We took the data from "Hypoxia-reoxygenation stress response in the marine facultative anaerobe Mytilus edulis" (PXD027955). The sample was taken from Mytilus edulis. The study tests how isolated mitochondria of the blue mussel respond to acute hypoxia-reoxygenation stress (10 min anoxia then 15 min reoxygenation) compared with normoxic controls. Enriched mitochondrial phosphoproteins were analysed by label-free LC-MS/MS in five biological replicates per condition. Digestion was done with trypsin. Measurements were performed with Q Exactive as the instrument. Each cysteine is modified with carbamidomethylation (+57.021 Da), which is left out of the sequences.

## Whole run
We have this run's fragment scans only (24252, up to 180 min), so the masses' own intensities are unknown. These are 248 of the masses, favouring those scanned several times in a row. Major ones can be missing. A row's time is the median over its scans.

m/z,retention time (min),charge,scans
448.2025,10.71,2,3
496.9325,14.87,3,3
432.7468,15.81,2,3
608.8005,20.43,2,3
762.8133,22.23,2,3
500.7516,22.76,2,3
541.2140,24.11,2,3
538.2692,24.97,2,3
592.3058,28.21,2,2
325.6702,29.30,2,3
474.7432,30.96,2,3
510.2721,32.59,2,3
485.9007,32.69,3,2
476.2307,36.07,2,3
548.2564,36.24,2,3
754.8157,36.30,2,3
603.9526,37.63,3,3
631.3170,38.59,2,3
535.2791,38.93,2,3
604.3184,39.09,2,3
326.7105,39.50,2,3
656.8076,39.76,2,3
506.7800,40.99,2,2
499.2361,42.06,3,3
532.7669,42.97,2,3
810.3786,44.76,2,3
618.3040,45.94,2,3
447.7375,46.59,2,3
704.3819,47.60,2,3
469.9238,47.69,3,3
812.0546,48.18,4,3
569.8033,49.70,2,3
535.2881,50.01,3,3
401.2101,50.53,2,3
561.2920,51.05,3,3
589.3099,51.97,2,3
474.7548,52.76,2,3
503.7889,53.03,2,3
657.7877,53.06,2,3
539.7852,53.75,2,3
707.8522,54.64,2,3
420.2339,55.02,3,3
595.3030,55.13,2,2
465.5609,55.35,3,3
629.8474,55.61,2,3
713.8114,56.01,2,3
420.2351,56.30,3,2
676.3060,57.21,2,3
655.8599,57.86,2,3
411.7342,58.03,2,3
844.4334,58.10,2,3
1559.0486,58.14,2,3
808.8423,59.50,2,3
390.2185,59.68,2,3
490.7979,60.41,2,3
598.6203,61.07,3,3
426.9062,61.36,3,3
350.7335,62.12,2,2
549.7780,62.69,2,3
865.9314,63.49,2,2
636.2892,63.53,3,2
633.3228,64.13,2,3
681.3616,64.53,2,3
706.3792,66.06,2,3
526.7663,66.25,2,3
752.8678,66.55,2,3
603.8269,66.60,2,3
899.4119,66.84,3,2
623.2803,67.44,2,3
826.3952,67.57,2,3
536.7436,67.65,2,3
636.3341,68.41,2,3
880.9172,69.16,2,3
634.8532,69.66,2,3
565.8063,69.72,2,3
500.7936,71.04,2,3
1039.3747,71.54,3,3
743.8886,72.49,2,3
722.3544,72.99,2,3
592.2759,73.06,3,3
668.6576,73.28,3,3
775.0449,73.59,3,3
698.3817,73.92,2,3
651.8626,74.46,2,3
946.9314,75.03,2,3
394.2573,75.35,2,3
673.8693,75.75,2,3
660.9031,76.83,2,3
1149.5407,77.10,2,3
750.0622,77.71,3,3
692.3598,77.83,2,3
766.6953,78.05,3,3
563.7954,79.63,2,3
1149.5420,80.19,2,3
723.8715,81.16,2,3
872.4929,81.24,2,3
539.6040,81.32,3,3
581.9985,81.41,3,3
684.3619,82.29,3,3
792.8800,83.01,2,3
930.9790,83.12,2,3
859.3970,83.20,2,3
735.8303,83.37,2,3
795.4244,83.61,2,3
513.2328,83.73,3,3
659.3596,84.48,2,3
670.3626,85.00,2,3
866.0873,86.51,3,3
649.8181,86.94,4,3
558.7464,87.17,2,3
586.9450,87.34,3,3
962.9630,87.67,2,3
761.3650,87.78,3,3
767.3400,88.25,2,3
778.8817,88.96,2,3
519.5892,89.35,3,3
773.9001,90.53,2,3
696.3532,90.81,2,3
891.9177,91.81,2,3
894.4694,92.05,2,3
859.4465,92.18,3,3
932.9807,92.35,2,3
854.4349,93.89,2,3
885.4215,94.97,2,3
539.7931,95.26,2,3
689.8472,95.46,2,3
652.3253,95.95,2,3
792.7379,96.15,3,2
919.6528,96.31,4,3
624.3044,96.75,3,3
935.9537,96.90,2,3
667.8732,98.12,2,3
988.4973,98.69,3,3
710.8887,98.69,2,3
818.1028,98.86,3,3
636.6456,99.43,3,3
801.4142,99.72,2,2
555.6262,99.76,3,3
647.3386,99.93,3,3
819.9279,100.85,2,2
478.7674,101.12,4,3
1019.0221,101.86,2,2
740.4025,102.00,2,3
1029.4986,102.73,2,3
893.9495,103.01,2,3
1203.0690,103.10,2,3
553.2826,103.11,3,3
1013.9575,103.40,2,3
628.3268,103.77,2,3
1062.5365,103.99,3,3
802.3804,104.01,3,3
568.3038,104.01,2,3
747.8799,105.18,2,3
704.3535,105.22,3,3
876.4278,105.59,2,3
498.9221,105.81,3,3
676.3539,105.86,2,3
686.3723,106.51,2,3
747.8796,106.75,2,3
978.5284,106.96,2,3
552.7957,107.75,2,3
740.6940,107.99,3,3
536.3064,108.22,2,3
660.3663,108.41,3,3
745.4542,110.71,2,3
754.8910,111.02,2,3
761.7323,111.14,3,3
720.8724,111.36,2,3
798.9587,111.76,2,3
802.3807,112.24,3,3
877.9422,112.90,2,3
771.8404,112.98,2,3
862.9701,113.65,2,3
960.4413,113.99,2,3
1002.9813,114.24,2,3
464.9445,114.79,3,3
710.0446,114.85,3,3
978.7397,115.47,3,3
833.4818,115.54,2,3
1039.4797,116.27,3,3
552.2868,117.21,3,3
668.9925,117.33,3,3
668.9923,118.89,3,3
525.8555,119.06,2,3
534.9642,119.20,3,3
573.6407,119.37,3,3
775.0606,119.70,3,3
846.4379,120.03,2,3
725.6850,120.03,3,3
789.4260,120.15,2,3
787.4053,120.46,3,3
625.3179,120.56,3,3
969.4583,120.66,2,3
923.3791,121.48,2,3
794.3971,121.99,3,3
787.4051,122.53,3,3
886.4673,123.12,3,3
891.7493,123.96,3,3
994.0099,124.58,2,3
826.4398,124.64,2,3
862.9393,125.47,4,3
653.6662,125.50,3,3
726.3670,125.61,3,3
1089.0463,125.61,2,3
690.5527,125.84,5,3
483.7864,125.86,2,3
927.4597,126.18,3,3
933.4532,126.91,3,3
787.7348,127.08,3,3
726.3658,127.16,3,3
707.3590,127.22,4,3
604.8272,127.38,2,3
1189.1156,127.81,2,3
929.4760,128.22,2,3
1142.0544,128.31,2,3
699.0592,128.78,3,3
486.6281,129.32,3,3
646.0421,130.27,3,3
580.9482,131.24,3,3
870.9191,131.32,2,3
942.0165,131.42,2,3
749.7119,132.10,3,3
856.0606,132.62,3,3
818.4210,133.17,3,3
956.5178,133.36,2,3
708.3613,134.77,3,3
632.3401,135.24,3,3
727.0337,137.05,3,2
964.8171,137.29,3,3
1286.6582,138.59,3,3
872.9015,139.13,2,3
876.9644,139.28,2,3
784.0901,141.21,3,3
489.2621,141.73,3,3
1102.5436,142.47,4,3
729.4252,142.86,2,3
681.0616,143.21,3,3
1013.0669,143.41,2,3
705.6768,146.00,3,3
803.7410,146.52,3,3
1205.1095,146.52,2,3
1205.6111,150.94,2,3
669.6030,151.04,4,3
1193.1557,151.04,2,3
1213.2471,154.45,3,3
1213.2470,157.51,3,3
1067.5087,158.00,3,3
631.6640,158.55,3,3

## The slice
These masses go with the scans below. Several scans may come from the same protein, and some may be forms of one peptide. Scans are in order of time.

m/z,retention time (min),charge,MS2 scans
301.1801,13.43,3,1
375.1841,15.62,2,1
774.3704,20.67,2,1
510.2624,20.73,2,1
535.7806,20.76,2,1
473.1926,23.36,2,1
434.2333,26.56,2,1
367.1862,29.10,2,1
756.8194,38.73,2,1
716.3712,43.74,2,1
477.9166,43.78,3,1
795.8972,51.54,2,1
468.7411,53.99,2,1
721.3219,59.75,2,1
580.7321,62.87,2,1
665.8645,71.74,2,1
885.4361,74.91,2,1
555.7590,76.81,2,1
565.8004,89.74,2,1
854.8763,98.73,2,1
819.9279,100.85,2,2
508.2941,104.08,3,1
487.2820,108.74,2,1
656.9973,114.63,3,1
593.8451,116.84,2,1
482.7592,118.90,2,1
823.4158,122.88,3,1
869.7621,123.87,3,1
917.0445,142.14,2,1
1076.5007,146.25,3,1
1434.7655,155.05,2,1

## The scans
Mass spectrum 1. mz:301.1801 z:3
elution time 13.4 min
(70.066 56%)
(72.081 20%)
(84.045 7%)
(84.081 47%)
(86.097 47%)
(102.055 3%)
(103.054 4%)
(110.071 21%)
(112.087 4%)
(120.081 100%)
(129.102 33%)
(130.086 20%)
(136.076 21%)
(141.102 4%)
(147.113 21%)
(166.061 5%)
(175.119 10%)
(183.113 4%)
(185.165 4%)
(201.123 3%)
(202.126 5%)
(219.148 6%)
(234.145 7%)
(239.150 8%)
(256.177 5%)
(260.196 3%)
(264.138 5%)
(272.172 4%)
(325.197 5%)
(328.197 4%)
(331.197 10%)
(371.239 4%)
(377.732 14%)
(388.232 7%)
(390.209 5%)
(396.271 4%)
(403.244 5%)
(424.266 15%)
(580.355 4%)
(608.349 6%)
Ion assignments: 147.113 = y1 +K, 234.145 = y2 +S, 331.197 = y3 +P, 328.197 = y6^2 +RPA, 377.732 = y7^2 +V, 403.244 = b3 +FVR, 202.126 = b3^2, 129.102 = y1-18, 130.086 = y1-17, 219.148 = a2, 256.177 = int VR, 325.197 = int RPA, 424.266 = int VRPA, 70.066 = immonium P, 72.081 = immonium V, 84.081 = immonium K-17, 112.087 = immonium R-17, 120.081 = immonium F
Best hit: FVRPAPSK
Match confidence: 99%

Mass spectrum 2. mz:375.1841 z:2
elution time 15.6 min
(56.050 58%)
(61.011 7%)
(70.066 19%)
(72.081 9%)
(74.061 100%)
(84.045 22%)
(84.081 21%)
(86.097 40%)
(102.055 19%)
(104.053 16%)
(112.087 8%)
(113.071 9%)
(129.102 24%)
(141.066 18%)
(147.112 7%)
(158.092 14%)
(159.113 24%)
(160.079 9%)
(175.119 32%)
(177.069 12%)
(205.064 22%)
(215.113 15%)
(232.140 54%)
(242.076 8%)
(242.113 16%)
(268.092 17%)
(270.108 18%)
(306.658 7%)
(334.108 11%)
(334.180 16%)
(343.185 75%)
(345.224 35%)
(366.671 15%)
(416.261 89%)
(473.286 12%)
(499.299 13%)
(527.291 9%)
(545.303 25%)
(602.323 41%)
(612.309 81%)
Ion assignments: 175.119 = y1 +R, 232.140 = y2 +G, 345.224 = y3 +L, 416.261 = y4 +A, 545.303 = y5 +Q[Deamidated], 602.323 = y6 +G, 205.064 = b2 +M[Oxidation]G, 334.108 = b3 +Q[Deamidated], 158.092 = y1-17, 215.113 = y2-17, 141.066 = b2-64, 270.108 = b3-64, 177.069 = a2, 343.185 = precursor-64^2, 366.671 = precursor-17^2, 86.097 = immonium L/I, 104.053 = immonium M, 112.087 = immonium R-17
Best hit: M[Oxidation]GQ[Deamidated]ALGR
Match confidence: 99%

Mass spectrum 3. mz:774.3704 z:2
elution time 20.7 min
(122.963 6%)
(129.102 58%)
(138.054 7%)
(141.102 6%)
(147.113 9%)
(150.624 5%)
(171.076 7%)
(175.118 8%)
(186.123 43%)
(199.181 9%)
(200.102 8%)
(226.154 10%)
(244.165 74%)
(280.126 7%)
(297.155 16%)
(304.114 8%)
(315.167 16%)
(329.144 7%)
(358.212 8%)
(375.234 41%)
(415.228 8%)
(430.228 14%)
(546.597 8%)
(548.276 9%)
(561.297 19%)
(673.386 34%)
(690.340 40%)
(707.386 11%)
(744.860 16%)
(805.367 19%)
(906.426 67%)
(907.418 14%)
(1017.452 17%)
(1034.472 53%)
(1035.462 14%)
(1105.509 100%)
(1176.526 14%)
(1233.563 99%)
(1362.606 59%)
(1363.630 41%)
Ion assignments: 175.118 = y1 +R, 375.234 = y3 +VT, 561.297 = y5 +AD, 690.340 = y6 +E, 805.367 = y7 +D, 1034.472 = y9 +QT, 1105.509 = y10 +A, 1233.563 = y12 +GA, 1362.606 = y13 +E, 186.123 = b2 +GK, 315.167 = b3 +E, 358.212 = y3-17, 1017.452 = y9-17, 297.155 = b3-18, 200.102 = int AQ, 329.144 = int EGAA
Best hit: GKEGAAQTDEADVTR
Match confidence: 99%

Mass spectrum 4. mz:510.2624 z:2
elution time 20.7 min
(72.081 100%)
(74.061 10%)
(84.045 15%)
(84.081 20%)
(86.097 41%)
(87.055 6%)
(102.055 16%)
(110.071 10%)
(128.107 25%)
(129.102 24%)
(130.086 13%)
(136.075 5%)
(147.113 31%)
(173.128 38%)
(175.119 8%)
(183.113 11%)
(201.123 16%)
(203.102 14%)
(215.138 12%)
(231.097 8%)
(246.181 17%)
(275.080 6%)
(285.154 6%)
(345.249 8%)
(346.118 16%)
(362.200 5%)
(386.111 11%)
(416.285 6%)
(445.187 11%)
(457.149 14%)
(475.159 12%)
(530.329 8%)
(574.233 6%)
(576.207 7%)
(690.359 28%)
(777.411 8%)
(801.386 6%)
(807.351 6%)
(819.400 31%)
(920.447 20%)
Ion assignments: 147.113 = y1 +K, 246.181 = y2 +V, 345.249 = y3 +V, 416.285 = y4 +A, 530.329 = y5 +N, 690.359 = y6 +C, 819.400 = y7 +E, 920.447 = y8 +T, 201.123 = b2 +VT, 129.102 = y1-18, 130.086 = y1-17, 801.386 = y7-18, 183.113 = b2-18, 173.128 = a2, 203.102 = int TE-28, 231.097 = int TE, 275.080 = int CN, 285.154 = int NAV, 346.118 = int CNA, 445.187 = int CNAV, 475.159 = int ECNA, 72.081 = immonium V, 74.061 = immonium T, 84.045 = immonium E-18, 84.081 = immonium K-17, 87.055 = immonium N, 102.055 = immonium E
Best hit: VTECNAVVK
Match confidence: 99%

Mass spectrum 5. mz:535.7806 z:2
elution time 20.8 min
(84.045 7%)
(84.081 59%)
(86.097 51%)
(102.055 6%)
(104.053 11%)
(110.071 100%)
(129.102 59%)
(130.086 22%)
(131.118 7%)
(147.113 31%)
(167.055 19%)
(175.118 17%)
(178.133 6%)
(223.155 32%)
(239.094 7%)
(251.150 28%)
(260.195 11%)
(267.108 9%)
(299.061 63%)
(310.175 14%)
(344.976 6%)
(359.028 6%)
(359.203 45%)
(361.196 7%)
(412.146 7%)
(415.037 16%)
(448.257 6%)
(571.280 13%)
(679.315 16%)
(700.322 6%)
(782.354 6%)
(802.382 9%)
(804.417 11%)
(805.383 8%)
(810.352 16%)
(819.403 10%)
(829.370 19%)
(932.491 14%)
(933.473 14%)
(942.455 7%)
Ion assignments: 175.118 = y1 +R, 359.203 = y3 +PS, 571.280 = y5 +PD, 700.322 = y6 +E, 829.370 = y7 +E, 942.455 = y8 +I, 84.045 = immonium E-18, 84.081 = immonium K-17, 86.097 = immonium L/I, 102.055 = immonium E
Best hit: KIEEPDPSR
Match confidence: 90%
Looks chimeric with: HLQNEGMIK/2 at m/z 535.28, with 147.113 = y1, 251.150 = b2, 260.195 = y2, 448.257 = y4, 679.315 = b6, 810.352 = b7, 819.403 = y7, 932.491 = y8

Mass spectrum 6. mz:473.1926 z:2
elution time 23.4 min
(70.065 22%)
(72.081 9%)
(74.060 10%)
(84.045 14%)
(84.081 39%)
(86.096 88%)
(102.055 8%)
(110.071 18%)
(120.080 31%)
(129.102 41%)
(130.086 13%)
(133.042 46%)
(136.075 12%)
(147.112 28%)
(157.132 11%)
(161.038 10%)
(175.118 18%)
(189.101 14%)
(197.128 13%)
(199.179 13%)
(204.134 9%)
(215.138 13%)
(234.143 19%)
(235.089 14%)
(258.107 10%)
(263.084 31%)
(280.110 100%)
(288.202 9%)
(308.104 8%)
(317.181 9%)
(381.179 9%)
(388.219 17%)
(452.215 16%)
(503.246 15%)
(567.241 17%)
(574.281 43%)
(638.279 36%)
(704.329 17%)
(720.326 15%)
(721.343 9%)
Ion assignments: 147.112 = y1 +K, 234.143 = y2 +S, 381.179 = y3 +M[Oxidation], 452.215 = y4 +A, 567.241 = y5 +D, 638.279 = y6 +A, 308.104 = b2 +CF, 129.102 = y1-18, 130.086 = y1-17, 317.181 = y3-64, 388.219 = y4-64, 503.246 = y5-64, 574.281 = y6-64, 721.343 = y7-64, 133.042 = a1, 280.110 = a2, 258.107 = int ADA, 84.081 = immonium K-17, 120.080 = immonium F
Best hit: CFADAM[Oxidation]SK
Match confidence: 99%

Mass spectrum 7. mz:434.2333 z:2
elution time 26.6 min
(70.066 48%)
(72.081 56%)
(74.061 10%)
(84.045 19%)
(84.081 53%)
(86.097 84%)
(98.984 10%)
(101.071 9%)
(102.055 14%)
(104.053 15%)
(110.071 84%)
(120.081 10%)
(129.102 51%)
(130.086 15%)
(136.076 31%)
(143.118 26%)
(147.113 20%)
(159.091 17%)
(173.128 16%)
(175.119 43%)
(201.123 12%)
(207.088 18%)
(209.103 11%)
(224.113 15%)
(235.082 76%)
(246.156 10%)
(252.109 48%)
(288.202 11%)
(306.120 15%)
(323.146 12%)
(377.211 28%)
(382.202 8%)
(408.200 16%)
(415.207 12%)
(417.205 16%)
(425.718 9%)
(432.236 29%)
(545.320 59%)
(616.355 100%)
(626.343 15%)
Ion assignments: 175.119 = y1 +R, 246.156 = y2 +A, 432.236 = y3 +W, 545.320 = y4 +I, 616.355 = y5 +A, 377.211 = y6^2 +H, 252.109 = b2 +NH, 323.146 = b3 +A, 415.207 = y3-17, 235.082 = b2-17, 306.120 = b3-17, 224.113 = a2, 425.718 = precursor-17^2, 209.103 = int HA, 86.097 = immonium L/I, 110.071 = immonium H, 159.091 = immonium W
Best hit: NHAIWAR
Match confidence: 99%

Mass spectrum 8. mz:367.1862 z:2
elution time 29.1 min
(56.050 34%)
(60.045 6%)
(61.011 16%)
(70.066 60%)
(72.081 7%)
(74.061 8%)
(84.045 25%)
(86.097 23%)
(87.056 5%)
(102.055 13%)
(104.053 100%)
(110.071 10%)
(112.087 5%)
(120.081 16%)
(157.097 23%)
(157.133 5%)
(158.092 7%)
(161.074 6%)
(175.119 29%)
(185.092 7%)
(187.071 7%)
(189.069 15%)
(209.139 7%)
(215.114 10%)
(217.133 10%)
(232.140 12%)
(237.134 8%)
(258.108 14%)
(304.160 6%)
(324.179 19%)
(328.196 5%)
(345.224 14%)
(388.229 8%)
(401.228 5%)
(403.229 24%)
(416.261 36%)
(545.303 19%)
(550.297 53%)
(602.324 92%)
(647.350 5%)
Compared with scan 2, the neutral mass is about 16.00 Da lighter. The peaks in common include that scan's y1, y2, y3, y4, y5 and y6. Shifted by that mass: that scan's b2 to 189.069.
Ion assignments: 175.119 = y1 +R, 232.140 = y2 +G, 345.224 = y3 +L, 416.261 = y4 +A, 545.303 = y5 +Q[Deamidated], 602.324 = y6 +G, 189.069 = b2 +MG, 158.092 = y1-17, 215.114 = y2-17, 328.196 = y3-17, 161.074 = a2, 187.071 = int GQ[Deamidated], 258.108 = int GQ[Deamidated]A, 86.097 = immonium L/I, 104.053 = immonium M, 112.087 = immonium R-17
Best hit: MGQ[Deamidated]ALGR
Match confidence: 99%

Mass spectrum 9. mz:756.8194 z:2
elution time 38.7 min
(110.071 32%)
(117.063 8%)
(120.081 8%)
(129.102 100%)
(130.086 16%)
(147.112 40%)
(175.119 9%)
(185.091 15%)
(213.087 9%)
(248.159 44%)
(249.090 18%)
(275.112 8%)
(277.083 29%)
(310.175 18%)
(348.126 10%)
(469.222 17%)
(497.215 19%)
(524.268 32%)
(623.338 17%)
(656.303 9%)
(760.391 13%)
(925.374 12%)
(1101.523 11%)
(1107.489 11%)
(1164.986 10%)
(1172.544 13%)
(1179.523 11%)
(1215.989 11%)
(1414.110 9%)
Ion assignments: 147.112 = y1 +K, 248.159 = y2 +T, 524.268 = y4 +FE, 623.338 = y5 +V, 760.391 = y6 +H, 277.083 = b2 +M[Oxidation]E, 348.126 = b3 +A, 129.102 = y1-18, 130.086 = y1-17, 1172.544 = y10-64, 213.087 = b2-64, 249.090 = a2, 110.071 = immonium H, 120.081 = immonium F
Best hit: M[Oxidation]EAEM[Oxidation]EHVFETK
Match confidence: 99%

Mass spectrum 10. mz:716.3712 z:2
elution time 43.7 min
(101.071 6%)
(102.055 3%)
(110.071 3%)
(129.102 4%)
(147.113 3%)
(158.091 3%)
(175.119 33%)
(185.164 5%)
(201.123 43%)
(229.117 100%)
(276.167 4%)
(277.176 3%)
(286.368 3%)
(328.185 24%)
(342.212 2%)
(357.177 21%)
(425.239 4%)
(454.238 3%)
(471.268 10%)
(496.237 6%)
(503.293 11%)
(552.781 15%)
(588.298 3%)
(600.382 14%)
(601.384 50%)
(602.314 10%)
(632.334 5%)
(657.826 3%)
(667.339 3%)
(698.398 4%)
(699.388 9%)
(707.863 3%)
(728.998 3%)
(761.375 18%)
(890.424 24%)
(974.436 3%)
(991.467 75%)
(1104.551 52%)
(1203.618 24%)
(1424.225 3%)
Ion assignments: 175.119 = y1 +R, 503.293 = y4 +KAE, 632.334 = y5 +E, 761.375 = y6 +E, 890.424 = y7 +E, 991.467 = y8 +T, 496.237 = y8^2, 1104.551 = y9 +L, 552.781 = y9^2, 1203.618 = y10 +V, 602.314 = y10^2, 229.117 = b2 +VE, 328.185 = b3 +V, 158.091 = y1-17, 974.436 = y8-17, 657.826 = y11-18^2, 201.123 = a2, 707.863 = precursor-17^2, 102.055 = immonium E
Best hit: VEVLTEEEKAER
Match confidence: 99%

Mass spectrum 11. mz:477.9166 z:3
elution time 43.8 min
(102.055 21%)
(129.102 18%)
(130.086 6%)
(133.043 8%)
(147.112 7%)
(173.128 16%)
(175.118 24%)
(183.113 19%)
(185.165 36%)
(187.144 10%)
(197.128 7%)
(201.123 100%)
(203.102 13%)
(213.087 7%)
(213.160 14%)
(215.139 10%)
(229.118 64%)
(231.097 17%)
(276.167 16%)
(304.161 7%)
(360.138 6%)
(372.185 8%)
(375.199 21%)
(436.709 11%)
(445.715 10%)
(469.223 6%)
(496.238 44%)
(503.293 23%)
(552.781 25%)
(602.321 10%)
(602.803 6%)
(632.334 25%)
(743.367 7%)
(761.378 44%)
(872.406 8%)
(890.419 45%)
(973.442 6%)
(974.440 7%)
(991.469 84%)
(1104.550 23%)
Same neutral mass as scan 10, in a different charge state and at about the same time. The peaks in common include scan 10's y4, y5, y6, y7, y8, y8^2, y9 and y9^2.
Ion assignments: 175.118 = y1 +R, 304.161 = y2 +E, 375.199 = y3 +A, 503.293 = y4 +K, 632.334 = y5 +E, 761.378 = y6 +E, 890.419 = y7 +E, 445.715 = y7^2, 991.469 = y8 +T, 496.238 = y8^2, 1104.550 = y9 +L, 552.781 = y9^2, 229.118 = b2 +VE, 743.367 = y6-18, 372.185 = y6-18^2, 872.406 = y7-18, 436.709 = y7-18^2, 974.440 = y8-17, 201.123 = a2, 185.165 = int VL-28, 187.144 = int LT-28, 197.128 = int LT-18, 203.102 = int TE-28, 213.087 = int TE-18, 213.160 = int VL, 215.139 = int LT, 231.097 = int TE, 360.138 = int TEE, 102.055 = immonium E
Best hit: VEVLTEEEKAER
Match confidence: 99%

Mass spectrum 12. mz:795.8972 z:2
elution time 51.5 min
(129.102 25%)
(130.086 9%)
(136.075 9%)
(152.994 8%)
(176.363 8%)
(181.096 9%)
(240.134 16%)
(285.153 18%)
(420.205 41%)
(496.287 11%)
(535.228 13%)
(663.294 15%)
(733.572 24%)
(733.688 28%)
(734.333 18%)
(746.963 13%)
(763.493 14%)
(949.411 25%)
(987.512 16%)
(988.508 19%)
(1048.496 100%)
Ion assignments: no ion series assigned
Best hit: none found

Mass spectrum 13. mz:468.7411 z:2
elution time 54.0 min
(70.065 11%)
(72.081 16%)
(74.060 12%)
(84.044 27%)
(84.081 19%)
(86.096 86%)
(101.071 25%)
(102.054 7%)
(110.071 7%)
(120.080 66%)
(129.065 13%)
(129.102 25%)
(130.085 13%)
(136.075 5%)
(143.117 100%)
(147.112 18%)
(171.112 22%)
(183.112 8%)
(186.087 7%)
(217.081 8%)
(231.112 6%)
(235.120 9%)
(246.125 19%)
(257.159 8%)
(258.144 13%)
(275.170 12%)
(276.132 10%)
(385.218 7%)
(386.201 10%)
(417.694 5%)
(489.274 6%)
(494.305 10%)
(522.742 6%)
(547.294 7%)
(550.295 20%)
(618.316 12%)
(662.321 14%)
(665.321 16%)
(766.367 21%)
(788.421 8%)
Ion assignments: 147.112 = y1 +K, 275.170 = y2 +Q, 550.295 = y4 +FQ, 665.321 = y5 +D, 766.367 = y6 +T, 171.112 = b2 +GL, 129.102 = y1-18, 130.085 = y1-17, 257.159 = y2-18, 258.144 = y2-17, 385.218 = y3-18, 386.201 = y3-17, 143.117 = a2, 217.081 = int TD, 276.132 = int FQ, 74.060 = immonium T, 84.044 = immonium Q-17, 84.081 = immonium K-17, 86.096 = immonium L/I, 101.071 = immonium Q, 120.080 = immonium F
Best hit: GLTDFQQK
Match confidence: 99%

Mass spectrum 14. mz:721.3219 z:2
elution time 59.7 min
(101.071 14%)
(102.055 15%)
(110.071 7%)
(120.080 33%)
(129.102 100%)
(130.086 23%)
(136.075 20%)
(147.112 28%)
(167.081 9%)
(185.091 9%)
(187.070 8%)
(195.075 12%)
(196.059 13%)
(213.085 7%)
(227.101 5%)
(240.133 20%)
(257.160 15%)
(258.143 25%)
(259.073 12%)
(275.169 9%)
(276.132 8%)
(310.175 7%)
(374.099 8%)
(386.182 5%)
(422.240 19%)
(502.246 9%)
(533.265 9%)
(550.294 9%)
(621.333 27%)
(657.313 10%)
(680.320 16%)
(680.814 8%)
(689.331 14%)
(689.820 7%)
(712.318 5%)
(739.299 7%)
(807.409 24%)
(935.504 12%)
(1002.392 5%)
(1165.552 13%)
Ion assignments: 147.112 = y1 +K, 275.169 = y2 +Q, 422.240 = y3 +F, 550.294 = y4 +Q, 621.333 = y5 +A, 807.409 = y6 +W, 935.504 = y7 +K, 1165.552 = y9 +DD, 129.102 = y1-18, 130.086 = y1-17, 257.160 = y2-18, 258.143 = y2-17, 533.265 = y4-17, 213.085 = b2-64, 259.073 = b2-18, 374.099 = b3-18, 1002.392 = b8-18, 102.055 = a1, 712.318 = precursor-18^2, 276.132 = int QF, 386.182 = int WAQ, 101.071 = immonium Q, 120.080 = immonium F
Best hit: EM[Oxidation]DDKWAQFQK
Match confidence: 99%

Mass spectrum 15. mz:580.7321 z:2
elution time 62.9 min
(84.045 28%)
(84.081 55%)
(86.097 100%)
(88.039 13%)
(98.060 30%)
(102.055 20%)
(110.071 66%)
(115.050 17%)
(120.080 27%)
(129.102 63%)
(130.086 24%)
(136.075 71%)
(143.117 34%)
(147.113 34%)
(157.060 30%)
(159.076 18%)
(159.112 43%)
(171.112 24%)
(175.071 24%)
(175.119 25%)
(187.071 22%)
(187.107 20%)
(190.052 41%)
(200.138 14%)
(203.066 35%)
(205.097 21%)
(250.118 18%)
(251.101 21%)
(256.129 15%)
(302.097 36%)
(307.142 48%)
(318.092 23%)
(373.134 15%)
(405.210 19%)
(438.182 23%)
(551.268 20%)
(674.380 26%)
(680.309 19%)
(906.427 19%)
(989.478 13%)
Ion assignments: 147.113 = y1 +K, 307.142 = y2 +C, 438.182 = y3 +M, 551.268 = y4 +L, 680.309 = y5 +E, 203.066 = b2 +SD, 318.092 = b3 +D, 129.102 = y1-18, 130.086 = y1-17, 175.071 = a2, 84.045 = immonium E-18, 84.081 = immonium K-17, 86.097 = immonium L/I, 88.039 = immonium D, 102.055 = immonium E, 136.075 = immonium Y
Best hit: SDDYELMCK
Match confidence: 99%

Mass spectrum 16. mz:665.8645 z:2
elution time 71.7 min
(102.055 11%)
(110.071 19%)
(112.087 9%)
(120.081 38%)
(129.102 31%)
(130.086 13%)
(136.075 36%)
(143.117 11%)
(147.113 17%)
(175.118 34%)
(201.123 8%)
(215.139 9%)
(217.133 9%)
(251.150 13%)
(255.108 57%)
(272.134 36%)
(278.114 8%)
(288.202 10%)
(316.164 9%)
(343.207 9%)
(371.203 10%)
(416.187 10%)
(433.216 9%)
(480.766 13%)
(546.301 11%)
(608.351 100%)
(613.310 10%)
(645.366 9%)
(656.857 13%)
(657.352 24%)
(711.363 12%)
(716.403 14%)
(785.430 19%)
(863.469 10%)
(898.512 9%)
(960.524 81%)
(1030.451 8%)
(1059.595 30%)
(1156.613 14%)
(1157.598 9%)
Ion assignments: 175.118 = y1 +R, 433.216 = y4 +GSN, 546.301 = y5 +I, 645.366 = y6 +V, 716.403 = y7 +A, 863.469 = y8 +F, 960.524 = y9 +P, 480.766 = y9^2, 1059.595 = y10 +V, 608.351 = y11^2 +R, 272.134 = b2 +DR, 371.203 = b3 +V, 785.430 = b7, 898.512 = b8 +I, 1156.613 = b11 +GSN, 416.187 = y4-17, 255.108 = b2-17, 343.207 = a3, 656.857 = precursor-18^2, 657.352 = precursor-17^2, 316.164 = int PFA, 112.087 = immonium R-17, 120.081 = immonium F
Best hit: DRVPFAVIGSNR
Match confidence: 99%

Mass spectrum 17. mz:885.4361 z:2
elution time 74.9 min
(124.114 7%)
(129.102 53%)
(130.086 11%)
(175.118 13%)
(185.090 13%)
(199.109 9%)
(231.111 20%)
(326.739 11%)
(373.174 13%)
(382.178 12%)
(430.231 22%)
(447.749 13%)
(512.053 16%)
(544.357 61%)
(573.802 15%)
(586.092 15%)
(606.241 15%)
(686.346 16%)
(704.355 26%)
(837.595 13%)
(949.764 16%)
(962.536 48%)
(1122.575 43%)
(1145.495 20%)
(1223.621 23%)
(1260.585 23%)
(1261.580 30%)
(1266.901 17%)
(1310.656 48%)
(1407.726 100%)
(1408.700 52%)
Ion assignments: 175.118 = y1 +R, 544.357 = y4 +QLK, 962.536 = y8, 1122.575 = y9 +C, 1223.621 = y10 +T, 1310.656 = y11 +S, 1407.726 = y12 +P, 704.355 = y12^2, 231.111 = b2-18, 185.090 = int PS
Best hit: FTNPSTCGFVDQLKR
Match confidence: 99%

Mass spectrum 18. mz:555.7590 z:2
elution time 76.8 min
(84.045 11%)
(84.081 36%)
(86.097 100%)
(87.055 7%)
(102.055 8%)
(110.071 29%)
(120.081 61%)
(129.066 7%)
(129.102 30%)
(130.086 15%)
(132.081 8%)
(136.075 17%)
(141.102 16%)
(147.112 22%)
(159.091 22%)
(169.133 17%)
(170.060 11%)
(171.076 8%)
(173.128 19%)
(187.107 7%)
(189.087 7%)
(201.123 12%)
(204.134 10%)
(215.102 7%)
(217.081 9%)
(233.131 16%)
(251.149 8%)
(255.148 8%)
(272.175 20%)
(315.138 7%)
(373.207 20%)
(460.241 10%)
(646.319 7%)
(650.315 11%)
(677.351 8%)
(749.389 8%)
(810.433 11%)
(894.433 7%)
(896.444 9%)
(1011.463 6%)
Ion assignments: 147.112 = y1 +K, 373.207 = y3 +PE, 460.241 = y4 +S, 646.319 = y5 +W, 894.433 = y7 +FT, 217.081 = b2 +TD, 129.102 = y1-18, 130.086 = y1-17, 189.087 = a2, 84.045 = immonium E-18, 84.081 = immonium K-17, 102.055 = immonium E, 120.081 = immonium F, 159.091 = immonium W
Best hit: TDFTWSPEK
Match confidence: 99%

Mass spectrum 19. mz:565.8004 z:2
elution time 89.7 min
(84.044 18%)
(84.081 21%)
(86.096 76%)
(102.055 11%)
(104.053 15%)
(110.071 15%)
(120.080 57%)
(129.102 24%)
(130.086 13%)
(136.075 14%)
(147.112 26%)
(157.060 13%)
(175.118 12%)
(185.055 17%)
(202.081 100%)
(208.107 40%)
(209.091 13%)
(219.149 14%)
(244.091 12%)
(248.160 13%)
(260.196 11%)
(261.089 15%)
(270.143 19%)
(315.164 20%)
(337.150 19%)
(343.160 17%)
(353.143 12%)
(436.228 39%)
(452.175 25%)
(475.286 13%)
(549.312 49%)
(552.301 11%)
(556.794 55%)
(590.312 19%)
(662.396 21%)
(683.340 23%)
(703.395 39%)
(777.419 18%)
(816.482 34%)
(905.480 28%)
Ion assignments: 175.118 = y1 +R, 436.228 = y4 +GFG, 549.312 = y5 +L, 662.396 = y6 +I, 777.419 = y7 +D, 905.480 = y8 +Q, 208.107 = b2-18, 209.091 = b2-17, 337.150 = b3-17, 452.175 = b4-17, 556.794 = precursor-18^2, 244.091 = int QD, 84.044 = immonium Q-17, 86.096 = immonium L/I, 120.080 = immonium F
Best hit: QPQDILGFGR
Match confidence: 99%

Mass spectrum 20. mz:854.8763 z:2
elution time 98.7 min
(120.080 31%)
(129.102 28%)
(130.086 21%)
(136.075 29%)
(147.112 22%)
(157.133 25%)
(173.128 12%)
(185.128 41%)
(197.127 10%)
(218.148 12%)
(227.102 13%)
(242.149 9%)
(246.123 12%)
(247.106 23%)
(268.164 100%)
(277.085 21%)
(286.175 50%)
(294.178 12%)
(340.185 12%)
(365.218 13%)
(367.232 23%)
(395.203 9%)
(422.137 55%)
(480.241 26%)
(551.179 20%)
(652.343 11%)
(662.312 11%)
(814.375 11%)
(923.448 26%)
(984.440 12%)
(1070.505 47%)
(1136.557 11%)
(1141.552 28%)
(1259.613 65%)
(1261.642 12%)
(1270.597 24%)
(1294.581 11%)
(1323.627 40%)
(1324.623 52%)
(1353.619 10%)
Ion assignments: 147.112 = y1 +K, 294.178 = y2 +F, 365.218 = y3 +A, 480.241 = y4 +D, 923.448 = y8, 1070.505 = y9 +F, 1141.552 = y10 +A, 1270.597 = y11 +E, 129.102 = y1-18, 130.086 = y1-17, 422.137 = b3-17, 551.179 = b4-17, 120.080 = immonium F, 136.075 = immonium Y
Best hit: QYM[Oxidation]EAFNSELDAFK
Match confidence: 99%

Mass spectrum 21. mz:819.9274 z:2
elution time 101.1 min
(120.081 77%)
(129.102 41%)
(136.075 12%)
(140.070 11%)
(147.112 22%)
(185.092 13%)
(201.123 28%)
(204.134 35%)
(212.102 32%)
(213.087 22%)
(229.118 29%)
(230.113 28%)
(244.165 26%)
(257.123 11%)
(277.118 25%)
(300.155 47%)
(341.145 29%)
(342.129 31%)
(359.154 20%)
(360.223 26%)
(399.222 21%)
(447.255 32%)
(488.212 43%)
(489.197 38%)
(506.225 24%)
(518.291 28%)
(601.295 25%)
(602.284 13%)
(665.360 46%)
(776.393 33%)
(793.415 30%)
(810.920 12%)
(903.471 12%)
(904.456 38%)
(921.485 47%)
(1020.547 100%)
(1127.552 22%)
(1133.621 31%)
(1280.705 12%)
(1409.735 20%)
Ion assignments: 147.112 = y1 +K, 204.134 = y2 +G, 360.223 = y4 +GV, 447.255 = y5 +S, 518.291 = y6 +A, 665.360 = y7 +F, 793.415 = y8 +Q, 921.485 = y9 +Q, 1020.547 = y10 +V, 1133.621 = y11 +I, 1280.705 = y12 +F, 1409.735 = y13 +E, 230.113 = b2 +QT, 359.154 = b3 +E, 506.225 = b4 +F, 129.102 = y1-18, 776.393 = y8-17, 903.471 = y9-18, 904.456 = y9-17, 212.102 = b2-18, 213.087 = b2-17, 341.145 = b3-18, 342.129 = b3-17, 488.212 = b4-18, 489.197 = b4-17, 601.295 = b5-18, 602.284 = b5-17, 810.920 = precursor-18^2, 257.123 = int QQ, 277.118 = int EF, 120.081 = immonium F
Best hit: QTEFIVQQFASGVGK
Match confidence: 99%

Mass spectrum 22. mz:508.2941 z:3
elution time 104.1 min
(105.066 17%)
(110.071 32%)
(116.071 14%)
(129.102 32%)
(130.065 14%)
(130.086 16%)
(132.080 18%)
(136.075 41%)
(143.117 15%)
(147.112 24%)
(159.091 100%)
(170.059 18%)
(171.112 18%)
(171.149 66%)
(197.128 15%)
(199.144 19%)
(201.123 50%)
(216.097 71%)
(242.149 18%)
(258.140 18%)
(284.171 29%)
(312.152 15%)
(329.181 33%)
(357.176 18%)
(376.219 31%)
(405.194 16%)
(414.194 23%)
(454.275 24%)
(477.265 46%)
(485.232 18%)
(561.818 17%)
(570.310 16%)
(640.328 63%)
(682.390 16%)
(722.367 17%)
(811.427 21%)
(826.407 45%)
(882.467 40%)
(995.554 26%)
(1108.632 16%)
Ion assignments: 147.112 = y1 +K, 284.171 = y2 +H, 454.275 = y4 +GL, 682.390 = y6 +LD, 811.427 = y7 +E, 882.467 = y8 +A, 995.554 = y9 +L, 1108.632 = y10 +L, 199.144 = b2 +VV, 129.102 = y1-18, 130.086 = y1-17, 171.149 = a2, 329.181 = int SQL, 110.071 = immonium H
Best hit: VVSQLLAELDGLHK at M+1
Match confidence: 90%

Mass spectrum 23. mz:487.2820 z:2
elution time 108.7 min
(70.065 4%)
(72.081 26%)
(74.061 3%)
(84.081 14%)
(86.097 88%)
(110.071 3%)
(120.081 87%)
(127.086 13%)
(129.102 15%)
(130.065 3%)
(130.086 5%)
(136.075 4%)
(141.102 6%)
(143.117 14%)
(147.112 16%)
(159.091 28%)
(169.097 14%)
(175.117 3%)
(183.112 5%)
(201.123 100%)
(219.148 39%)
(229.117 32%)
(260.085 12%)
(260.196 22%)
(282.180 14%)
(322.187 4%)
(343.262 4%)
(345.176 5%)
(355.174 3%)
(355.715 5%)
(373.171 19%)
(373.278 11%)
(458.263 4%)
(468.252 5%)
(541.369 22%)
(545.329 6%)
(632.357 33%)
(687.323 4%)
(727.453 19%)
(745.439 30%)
Ion assignments: 147.112 = y1 +K, 260.196 = y2 +L, 373.278 = y3 +I, 545.329 = y5 +GD, 632.357 = y6 +S, 745.439 = y7 +L, 229.117 = b2 +DL, 129.102 = y1-18, 130.086 = y1-17, 201.123 = a2, 260.085 = int SGD, 373.171 = int LSGD, 84.081 = immonium K-17, 86.097 = immonium L/I
Best hit: DLLSGDILK
Match confidence: 99%

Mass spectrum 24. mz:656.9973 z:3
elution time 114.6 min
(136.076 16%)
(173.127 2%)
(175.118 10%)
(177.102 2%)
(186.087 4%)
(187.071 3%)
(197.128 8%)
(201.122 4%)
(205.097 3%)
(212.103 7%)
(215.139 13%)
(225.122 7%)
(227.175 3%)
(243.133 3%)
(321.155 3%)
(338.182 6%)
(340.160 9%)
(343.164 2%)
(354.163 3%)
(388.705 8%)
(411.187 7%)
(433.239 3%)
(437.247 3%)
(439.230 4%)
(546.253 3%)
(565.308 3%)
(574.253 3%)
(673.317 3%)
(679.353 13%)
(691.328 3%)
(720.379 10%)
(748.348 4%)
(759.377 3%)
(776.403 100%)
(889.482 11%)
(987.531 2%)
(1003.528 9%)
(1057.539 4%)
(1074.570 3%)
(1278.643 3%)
Ion assignments: 175.118 = y1 +R, 338.182 = y2 +Y, 437.247 = y3 +V, 565.308 = y4 +Q, 679.353 = y5 +N, 776.403 = y6 +P, 388.705 = y6^2, 889.482 = y7 +L, 1003.528 = y8 +N, 1074.570 = y9 +A, 1278.643 = y11 +GF, 243.133 = b2 +EL, 691.328 = b6, 748.348 = b7 +G, 321.155 = y2-17, 759.377 = y6-17, 1057.539 = y9-17, 225.122 = b2-18, 354.163 = b3-18, 411.187 = b4-18, 574.253 = b5-18, 673.317 = b6-18, 215.139 = a2, 177.102 = int GF-28, 186.087 = int AN, 187.071 = int EG, 205.097 = int GF, 212.103 = int PN, 340.160 = int PNQ, 439.230 = int NLPN, 136.076 = immonium Y
Best hit: ELEGYVGFANLPNQVYR
Match confidence: 99%

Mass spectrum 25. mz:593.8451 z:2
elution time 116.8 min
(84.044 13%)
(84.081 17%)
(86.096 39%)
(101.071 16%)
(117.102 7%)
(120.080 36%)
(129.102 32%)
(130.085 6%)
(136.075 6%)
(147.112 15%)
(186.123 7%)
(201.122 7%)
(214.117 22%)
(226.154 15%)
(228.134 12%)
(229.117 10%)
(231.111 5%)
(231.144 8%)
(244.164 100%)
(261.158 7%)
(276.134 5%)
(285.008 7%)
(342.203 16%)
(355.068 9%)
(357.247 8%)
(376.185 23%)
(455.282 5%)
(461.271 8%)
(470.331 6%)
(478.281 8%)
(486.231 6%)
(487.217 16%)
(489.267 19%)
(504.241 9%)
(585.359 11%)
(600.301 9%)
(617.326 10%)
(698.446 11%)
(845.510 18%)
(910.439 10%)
Ion assignments: 147.112 = y1 +K, 244.164 = y2 +P, 357.247 = y3 +I, 470.331 = y4 +L, 585.359 = y5 +D, 698.446 = y6 +I, 845.510 = y7 +F, 214.117 = b3 +GGV, 129.102 = y1-18, 130.085 = y1-17, 226.154 = y2-18, 478.281 = y8-18^2, 186.123 = a3, 201.122 = int ID-28, 228.134 = int VQ, 229.117 = int ID, 261.158 = int FI, 276.134 = int QF, 342.203 = int IDL, 376.185 = int FID, 455.282 = int IDLI, 489.267 = int FIDL, 504.241 = int QFID, 84.044 = immonium Q-17, 84.081 = immonium K-17, 86.096 = immonium L/I, 101.071 = immonium Q, 120.080 = immonium F
Best hit: GGVQFIDLIPK
Match confidence: 99%

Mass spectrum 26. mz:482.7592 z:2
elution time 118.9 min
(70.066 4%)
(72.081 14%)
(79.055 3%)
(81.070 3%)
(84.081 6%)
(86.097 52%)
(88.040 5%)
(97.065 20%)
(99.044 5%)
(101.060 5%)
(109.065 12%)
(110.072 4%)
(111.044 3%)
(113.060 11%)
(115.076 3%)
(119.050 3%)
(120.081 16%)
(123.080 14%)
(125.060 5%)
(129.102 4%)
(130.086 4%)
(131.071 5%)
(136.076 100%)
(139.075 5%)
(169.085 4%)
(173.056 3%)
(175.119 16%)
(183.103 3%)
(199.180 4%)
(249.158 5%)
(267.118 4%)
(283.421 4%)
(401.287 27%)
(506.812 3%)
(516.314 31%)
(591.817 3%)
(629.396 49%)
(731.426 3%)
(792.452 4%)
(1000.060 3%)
Ion assignments: 175.119 = y1 +R, 401.287 = y3 +LL, 516.314 = y4 +D, 629.396 = y5 +L, 792.452 = y6 +Y, 173.056 = b2 +DG, 88.040 = a1, 86.097 = immonium L/I, 136.076 = immonium Y
Best hit: DGYLDLLR
Match confidence: 85%

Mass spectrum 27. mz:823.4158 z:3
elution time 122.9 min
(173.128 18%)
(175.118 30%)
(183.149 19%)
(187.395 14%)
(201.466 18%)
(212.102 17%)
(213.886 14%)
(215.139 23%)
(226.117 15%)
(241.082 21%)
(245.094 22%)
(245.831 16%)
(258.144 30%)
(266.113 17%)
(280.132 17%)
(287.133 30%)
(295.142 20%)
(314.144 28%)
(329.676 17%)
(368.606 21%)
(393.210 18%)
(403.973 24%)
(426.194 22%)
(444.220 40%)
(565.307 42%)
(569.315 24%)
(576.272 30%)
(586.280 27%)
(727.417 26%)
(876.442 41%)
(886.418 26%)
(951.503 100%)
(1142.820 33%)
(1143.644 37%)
Ion assignments: no ion series assigned
Best hit: unassigned

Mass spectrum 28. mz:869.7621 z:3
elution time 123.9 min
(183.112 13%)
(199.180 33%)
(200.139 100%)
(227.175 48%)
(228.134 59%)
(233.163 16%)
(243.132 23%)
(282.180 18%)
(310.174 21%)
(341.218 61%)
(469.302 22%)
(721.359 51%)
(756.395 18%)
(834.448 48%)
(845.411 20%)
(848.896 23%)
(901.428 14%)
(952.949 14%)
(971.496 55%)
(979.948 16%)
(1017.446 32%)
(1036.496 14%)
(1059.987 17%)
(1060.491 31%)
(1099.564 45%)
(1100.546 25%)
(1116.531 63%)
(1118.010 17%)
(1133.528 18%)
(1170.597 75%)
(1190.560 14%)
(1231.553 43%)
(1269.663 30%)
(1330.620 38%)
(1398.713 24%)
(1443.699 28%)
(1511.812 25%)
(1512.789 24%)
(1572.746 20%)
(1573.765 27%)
Ion assignments: 310.174 = y2 +YK, 845.411 = y6, 1017.446 = y8 +GD, 1116.531 = y9 +V, 1231.553 = y10 +D, 1330.620 = y11 +V, 1443.699 = y12 +L, 1572.746 = y13 +E, 901.428 = y15^2 +TQ, 1059.987 = y18^2 +TDT, 1133.528 = y19^2 +F, 228.134 = b2 +NL, 341.218 = b3 +L, 200.139 = a2, 199.180 = int LL-28, 227.175 = int LL, 243.132 = int EL, 1060.491 = y18^2 iso1
Best hit: NLLFTDTTQELVDVGDRDTYYK at M+1
Match confidence: 99%

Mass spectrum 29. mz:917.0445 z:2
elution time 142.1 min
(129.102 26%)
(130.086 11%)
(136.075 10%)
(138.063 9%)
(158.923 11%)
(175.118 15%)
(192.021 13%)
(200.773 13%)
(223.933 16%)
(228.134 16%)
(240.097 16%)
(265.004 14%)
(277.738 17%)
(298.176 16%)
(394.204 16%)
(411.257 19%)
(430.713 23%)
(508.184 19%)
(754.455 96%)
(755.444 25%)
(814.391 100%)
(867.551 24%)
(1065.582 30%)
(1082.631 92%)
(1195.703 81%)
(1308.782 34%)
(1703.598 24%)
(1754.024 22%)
Ion assignments: 175.118 = y1 +R, 754.455 = y6, 867.551 = y7 +L, 1082.631 = y9 +SQ, 1195.703 = y10 +I, 1308.782 = y11 +L, 228.134 = b2 +IN, 394.204 = b4-18, 298.176 = int PSL, 411.257 = int PSLL
Best hit: INPSLLISQLPLLQQR
Match confidence: 90%

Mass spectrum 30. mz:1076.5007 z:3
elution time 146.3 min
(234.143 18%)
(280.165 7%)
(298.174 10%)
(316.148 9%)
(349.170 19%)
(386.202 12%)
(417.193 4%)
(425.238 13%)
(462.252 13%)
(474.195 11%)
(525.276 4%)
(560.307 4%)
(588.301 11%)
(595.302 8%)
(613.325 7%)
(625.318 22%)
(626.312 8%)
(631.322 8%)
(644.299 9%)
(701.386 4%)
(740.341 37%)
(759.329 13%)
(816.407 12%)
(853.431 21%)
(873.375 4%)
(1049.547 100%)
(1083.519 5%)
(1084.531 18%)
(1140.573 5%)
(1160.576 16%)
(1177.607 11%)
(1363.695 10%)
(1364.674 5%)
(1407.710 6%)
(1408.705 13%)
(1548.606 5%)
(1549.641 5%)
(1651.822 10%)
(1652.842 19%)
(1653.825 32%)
Ion assignments: 234.143 = y2 +SK, 349.170 = y3 +D, 462.252 = y4 +I, 625.318 = y5 +Y, 740.341 = y6 +D, 853.431 = y7 +I, 1049.547 = y9 +PV, 525.276 = y9^2, 1177.607 = y10 +Q, 1363.695 = y11 +W, 631.322 = b6, 1160.576 = y10-17, 298.174 = b3-18, 613.325 = b6-18, 316.148 = int TVD, 417.193 = int TTVD, 425.238 = int PVID, 474.195 = int PGFGD, 588.301 = int PVIDY, 701.386 = int PVIDYI
Best hit: LTTVDTPGFGDAVDNSNCWQPVIDYIDSK
Match confidence: 90%

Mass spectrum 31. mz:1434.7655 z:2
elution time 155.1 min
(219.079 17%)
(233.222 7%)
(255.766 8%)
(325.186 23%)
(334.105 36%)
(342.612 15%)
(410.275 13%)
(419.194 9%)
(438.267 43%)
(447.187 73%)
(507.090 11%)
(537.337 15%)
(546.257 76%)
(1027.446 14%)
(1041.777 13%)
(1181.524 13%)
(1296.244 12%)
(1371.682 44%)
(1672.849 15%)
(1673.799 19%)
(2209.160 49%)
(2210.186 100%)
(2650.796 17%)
Ion assignments: 1371.682 = y11, 1672.849 = y14 +ITS, 2209.160 = y20, 219.079 = b2 +M[Oxidation]A, 334.105 = b3 +D, 447.187 = b4 +L, 546.257 = b5 +V, 419.194 = a4, 325.186 = int IPGG, 438.267 = int PGGIL, 537.337 = int PGGILV
Best hit: M[Oxidation]ADLVIPGGILVITSPYTFLEEFTPK at M+1
Match confidence: 90%

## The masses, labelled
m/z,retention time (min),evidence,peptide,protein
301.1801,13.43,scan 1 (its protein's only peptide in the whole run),FVRPAPSK,SURF1-like protein (A0A8S3QVN2) (rests on one peptide)
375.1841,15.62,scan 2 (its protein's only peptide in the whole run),M[Oxidation]GQ[Deamidated]ALGR,ARMC4 (A0A8S3U380) (rests on one peptide)
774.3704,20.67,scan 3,GKEGAAQTDEADVTR,Uncharacterized protein (A0A8S3QMZ4)
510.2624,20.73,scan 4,VTECNAVVK,MFI2 (A0A8S3SAT8)
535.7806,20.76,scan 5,KIEEPDPSR,Uncharacterized protein (A0A8S3QMZ4)
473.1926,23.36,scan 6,CFADAM[Oxidation]SK,NDUFA10 (A0A8S3PP27)
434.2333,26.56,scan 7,NHAIWAR,MFI2 (A0A8S3SAT8)
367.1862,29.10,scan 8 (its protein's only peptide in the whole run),MGQ[Deamidated]ALGR,ARMC4 (A0A8S3U380) (rests on one peptide)
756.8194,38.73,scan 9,M[Oxidation]EAEM[Oxidation]EHVFETK,SEPT7 (A0A8S3TVI5)
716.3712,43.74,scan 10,VEVLTEEEKAER,Hsp90 chaperone protein kinase-targeting subunit (A0A8S3QKN7)
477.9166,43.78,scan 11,VEVLTEEEKAER,Hsp90 chaperone protein kinase-targeting subunit (A0A8S3QKN7)
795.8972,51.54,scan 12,unknown,-
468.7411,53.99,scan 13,GLTDFQQK,Hsp90 chaperone protein kinase-targeting subunit (A0A8S3QKN7)
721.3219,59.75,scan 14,EM[Oxidation]DDKWAQFQK,SEPT7 (A0A8S3TVI5)
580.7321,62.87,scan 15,SDDYELMCK,MFI2 (A0A8S3SAT8)
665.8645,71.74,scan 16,DRVPFAVIGSNR,SEPT7 (A0A8S3TVI5)
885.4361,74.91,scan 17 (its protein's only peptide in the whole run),FTNPSTCGFVDQLKR,Uncharacterized protein (A0A8S3RHA1) (rests on one peptide)
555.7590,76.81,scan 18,TDFTWSPEK,Nitric oxide synthase 1 (A0A8S3VI22)
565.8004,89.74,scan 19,QPQDILGFGR,NDUFA10 (A0A8S3PP27)
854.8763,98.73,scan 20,QYM[Oxidation]EAFNSELDAFK,Hsp90 chaperone protein kinase-targeting subunit (A0A8S3QKN7)
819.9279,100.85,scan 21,QTEFIVQQFASGVGK,Peroxisomal carnitine O-octanoyltransferase (A0A8S3V3E1)
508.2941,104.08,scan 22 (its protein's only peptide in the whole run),VVSQLLAELDGLHK at M+1,PEX6 (A0A8S3PT99) (rests on one peptide)
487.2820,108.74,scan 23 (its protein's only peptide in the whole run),DLLSGDILK,D-isomer specific 2-hydroxyacid dehydrogenase NAD-binding domain-containing protein (A0A8S3VCC1) (rests on one peptide)
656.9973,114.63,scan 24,ELEGYVGFANLPNQVYR,SEPT7 (A0A8S3TVI5)
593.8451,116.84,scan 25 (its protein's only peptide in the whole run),GGVQFIDLIPK,E3 ubiquitin-protein ligase TTC3 winged helix turn helix domain-containing protein (A0A8S3T9U9) (rests on one peptide)
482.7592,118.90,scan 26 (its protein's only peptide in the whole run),DGYLDLLR,USH1G (A0A8S3SDN2) (rests on one peptide)
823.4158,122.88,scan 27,unknown,-
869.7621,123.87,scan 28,NLLFTDTTQELVDVGDRDTYYK at M+1,MFI2 (A0A8S3SAT8)
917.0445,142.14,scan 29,INPSLLISQLPLLQQR,Nitric oxide synthase 1 (A0A8S3VI22)
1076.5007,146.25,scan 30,LTTVDTPGFGDAVDNSNCWQPVIDYIDSK,SEPT7 (A0A8S3TVI5)
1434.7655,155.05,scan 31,M[Oxidation]ADLVIPGGILVITSPYTFLEEFTPK at M+1,"Potassium channel subfamily K member 9,Potassium channel subfamily K member 10,Potassium channel subfamily K member 16 (A0A8S3RDV3)"

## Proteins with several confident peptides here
- Scans 3 and 5: 2 peptides of Uncharacterized protein (MEDL_10855, A0A8S3QMZ4). These scans cover residues 62-70 and 173-187 of its 388 residues.
- Scans 4, 7, 15 and 28: 4 peptides of MFI2 (MEDL_31881, A0A8S3SAT8). These scans cover residues 77-85, 247-268, 509-515 and 519-527 of its 627 residues.
- Scans 6 and 19: 2 peptides of NDUFA10 (MEDL_625, A0A8S3PP27). These scans cover residues 149-158 and 196-203 of its 336 residues.
- Scans 9, 14, 16, 24 and 30: 5 peptides of SEPT7 (MEDL_45425, A0A8S3TVI5). These scans cover residues 217-233, 300-328, 433-444, 542-553 and 585-595 of its 625 residues.
- Scans 10, 11, 13 and 20: 3 peptides of Hsp90 chaperone protein kinase-targeting subunit (MEDL_10004, A0A8S3QKN7). These scans cover residues 55-62, 141-152 and 252-265 of its 406 residues.
- Scans 18 and 29: 2 peptides of Nitric oxide synthase 1 (MEDL_64768, A0A8S3VI22). These scans cover residues 945-953 and 1146-1161 of its 1422 residues.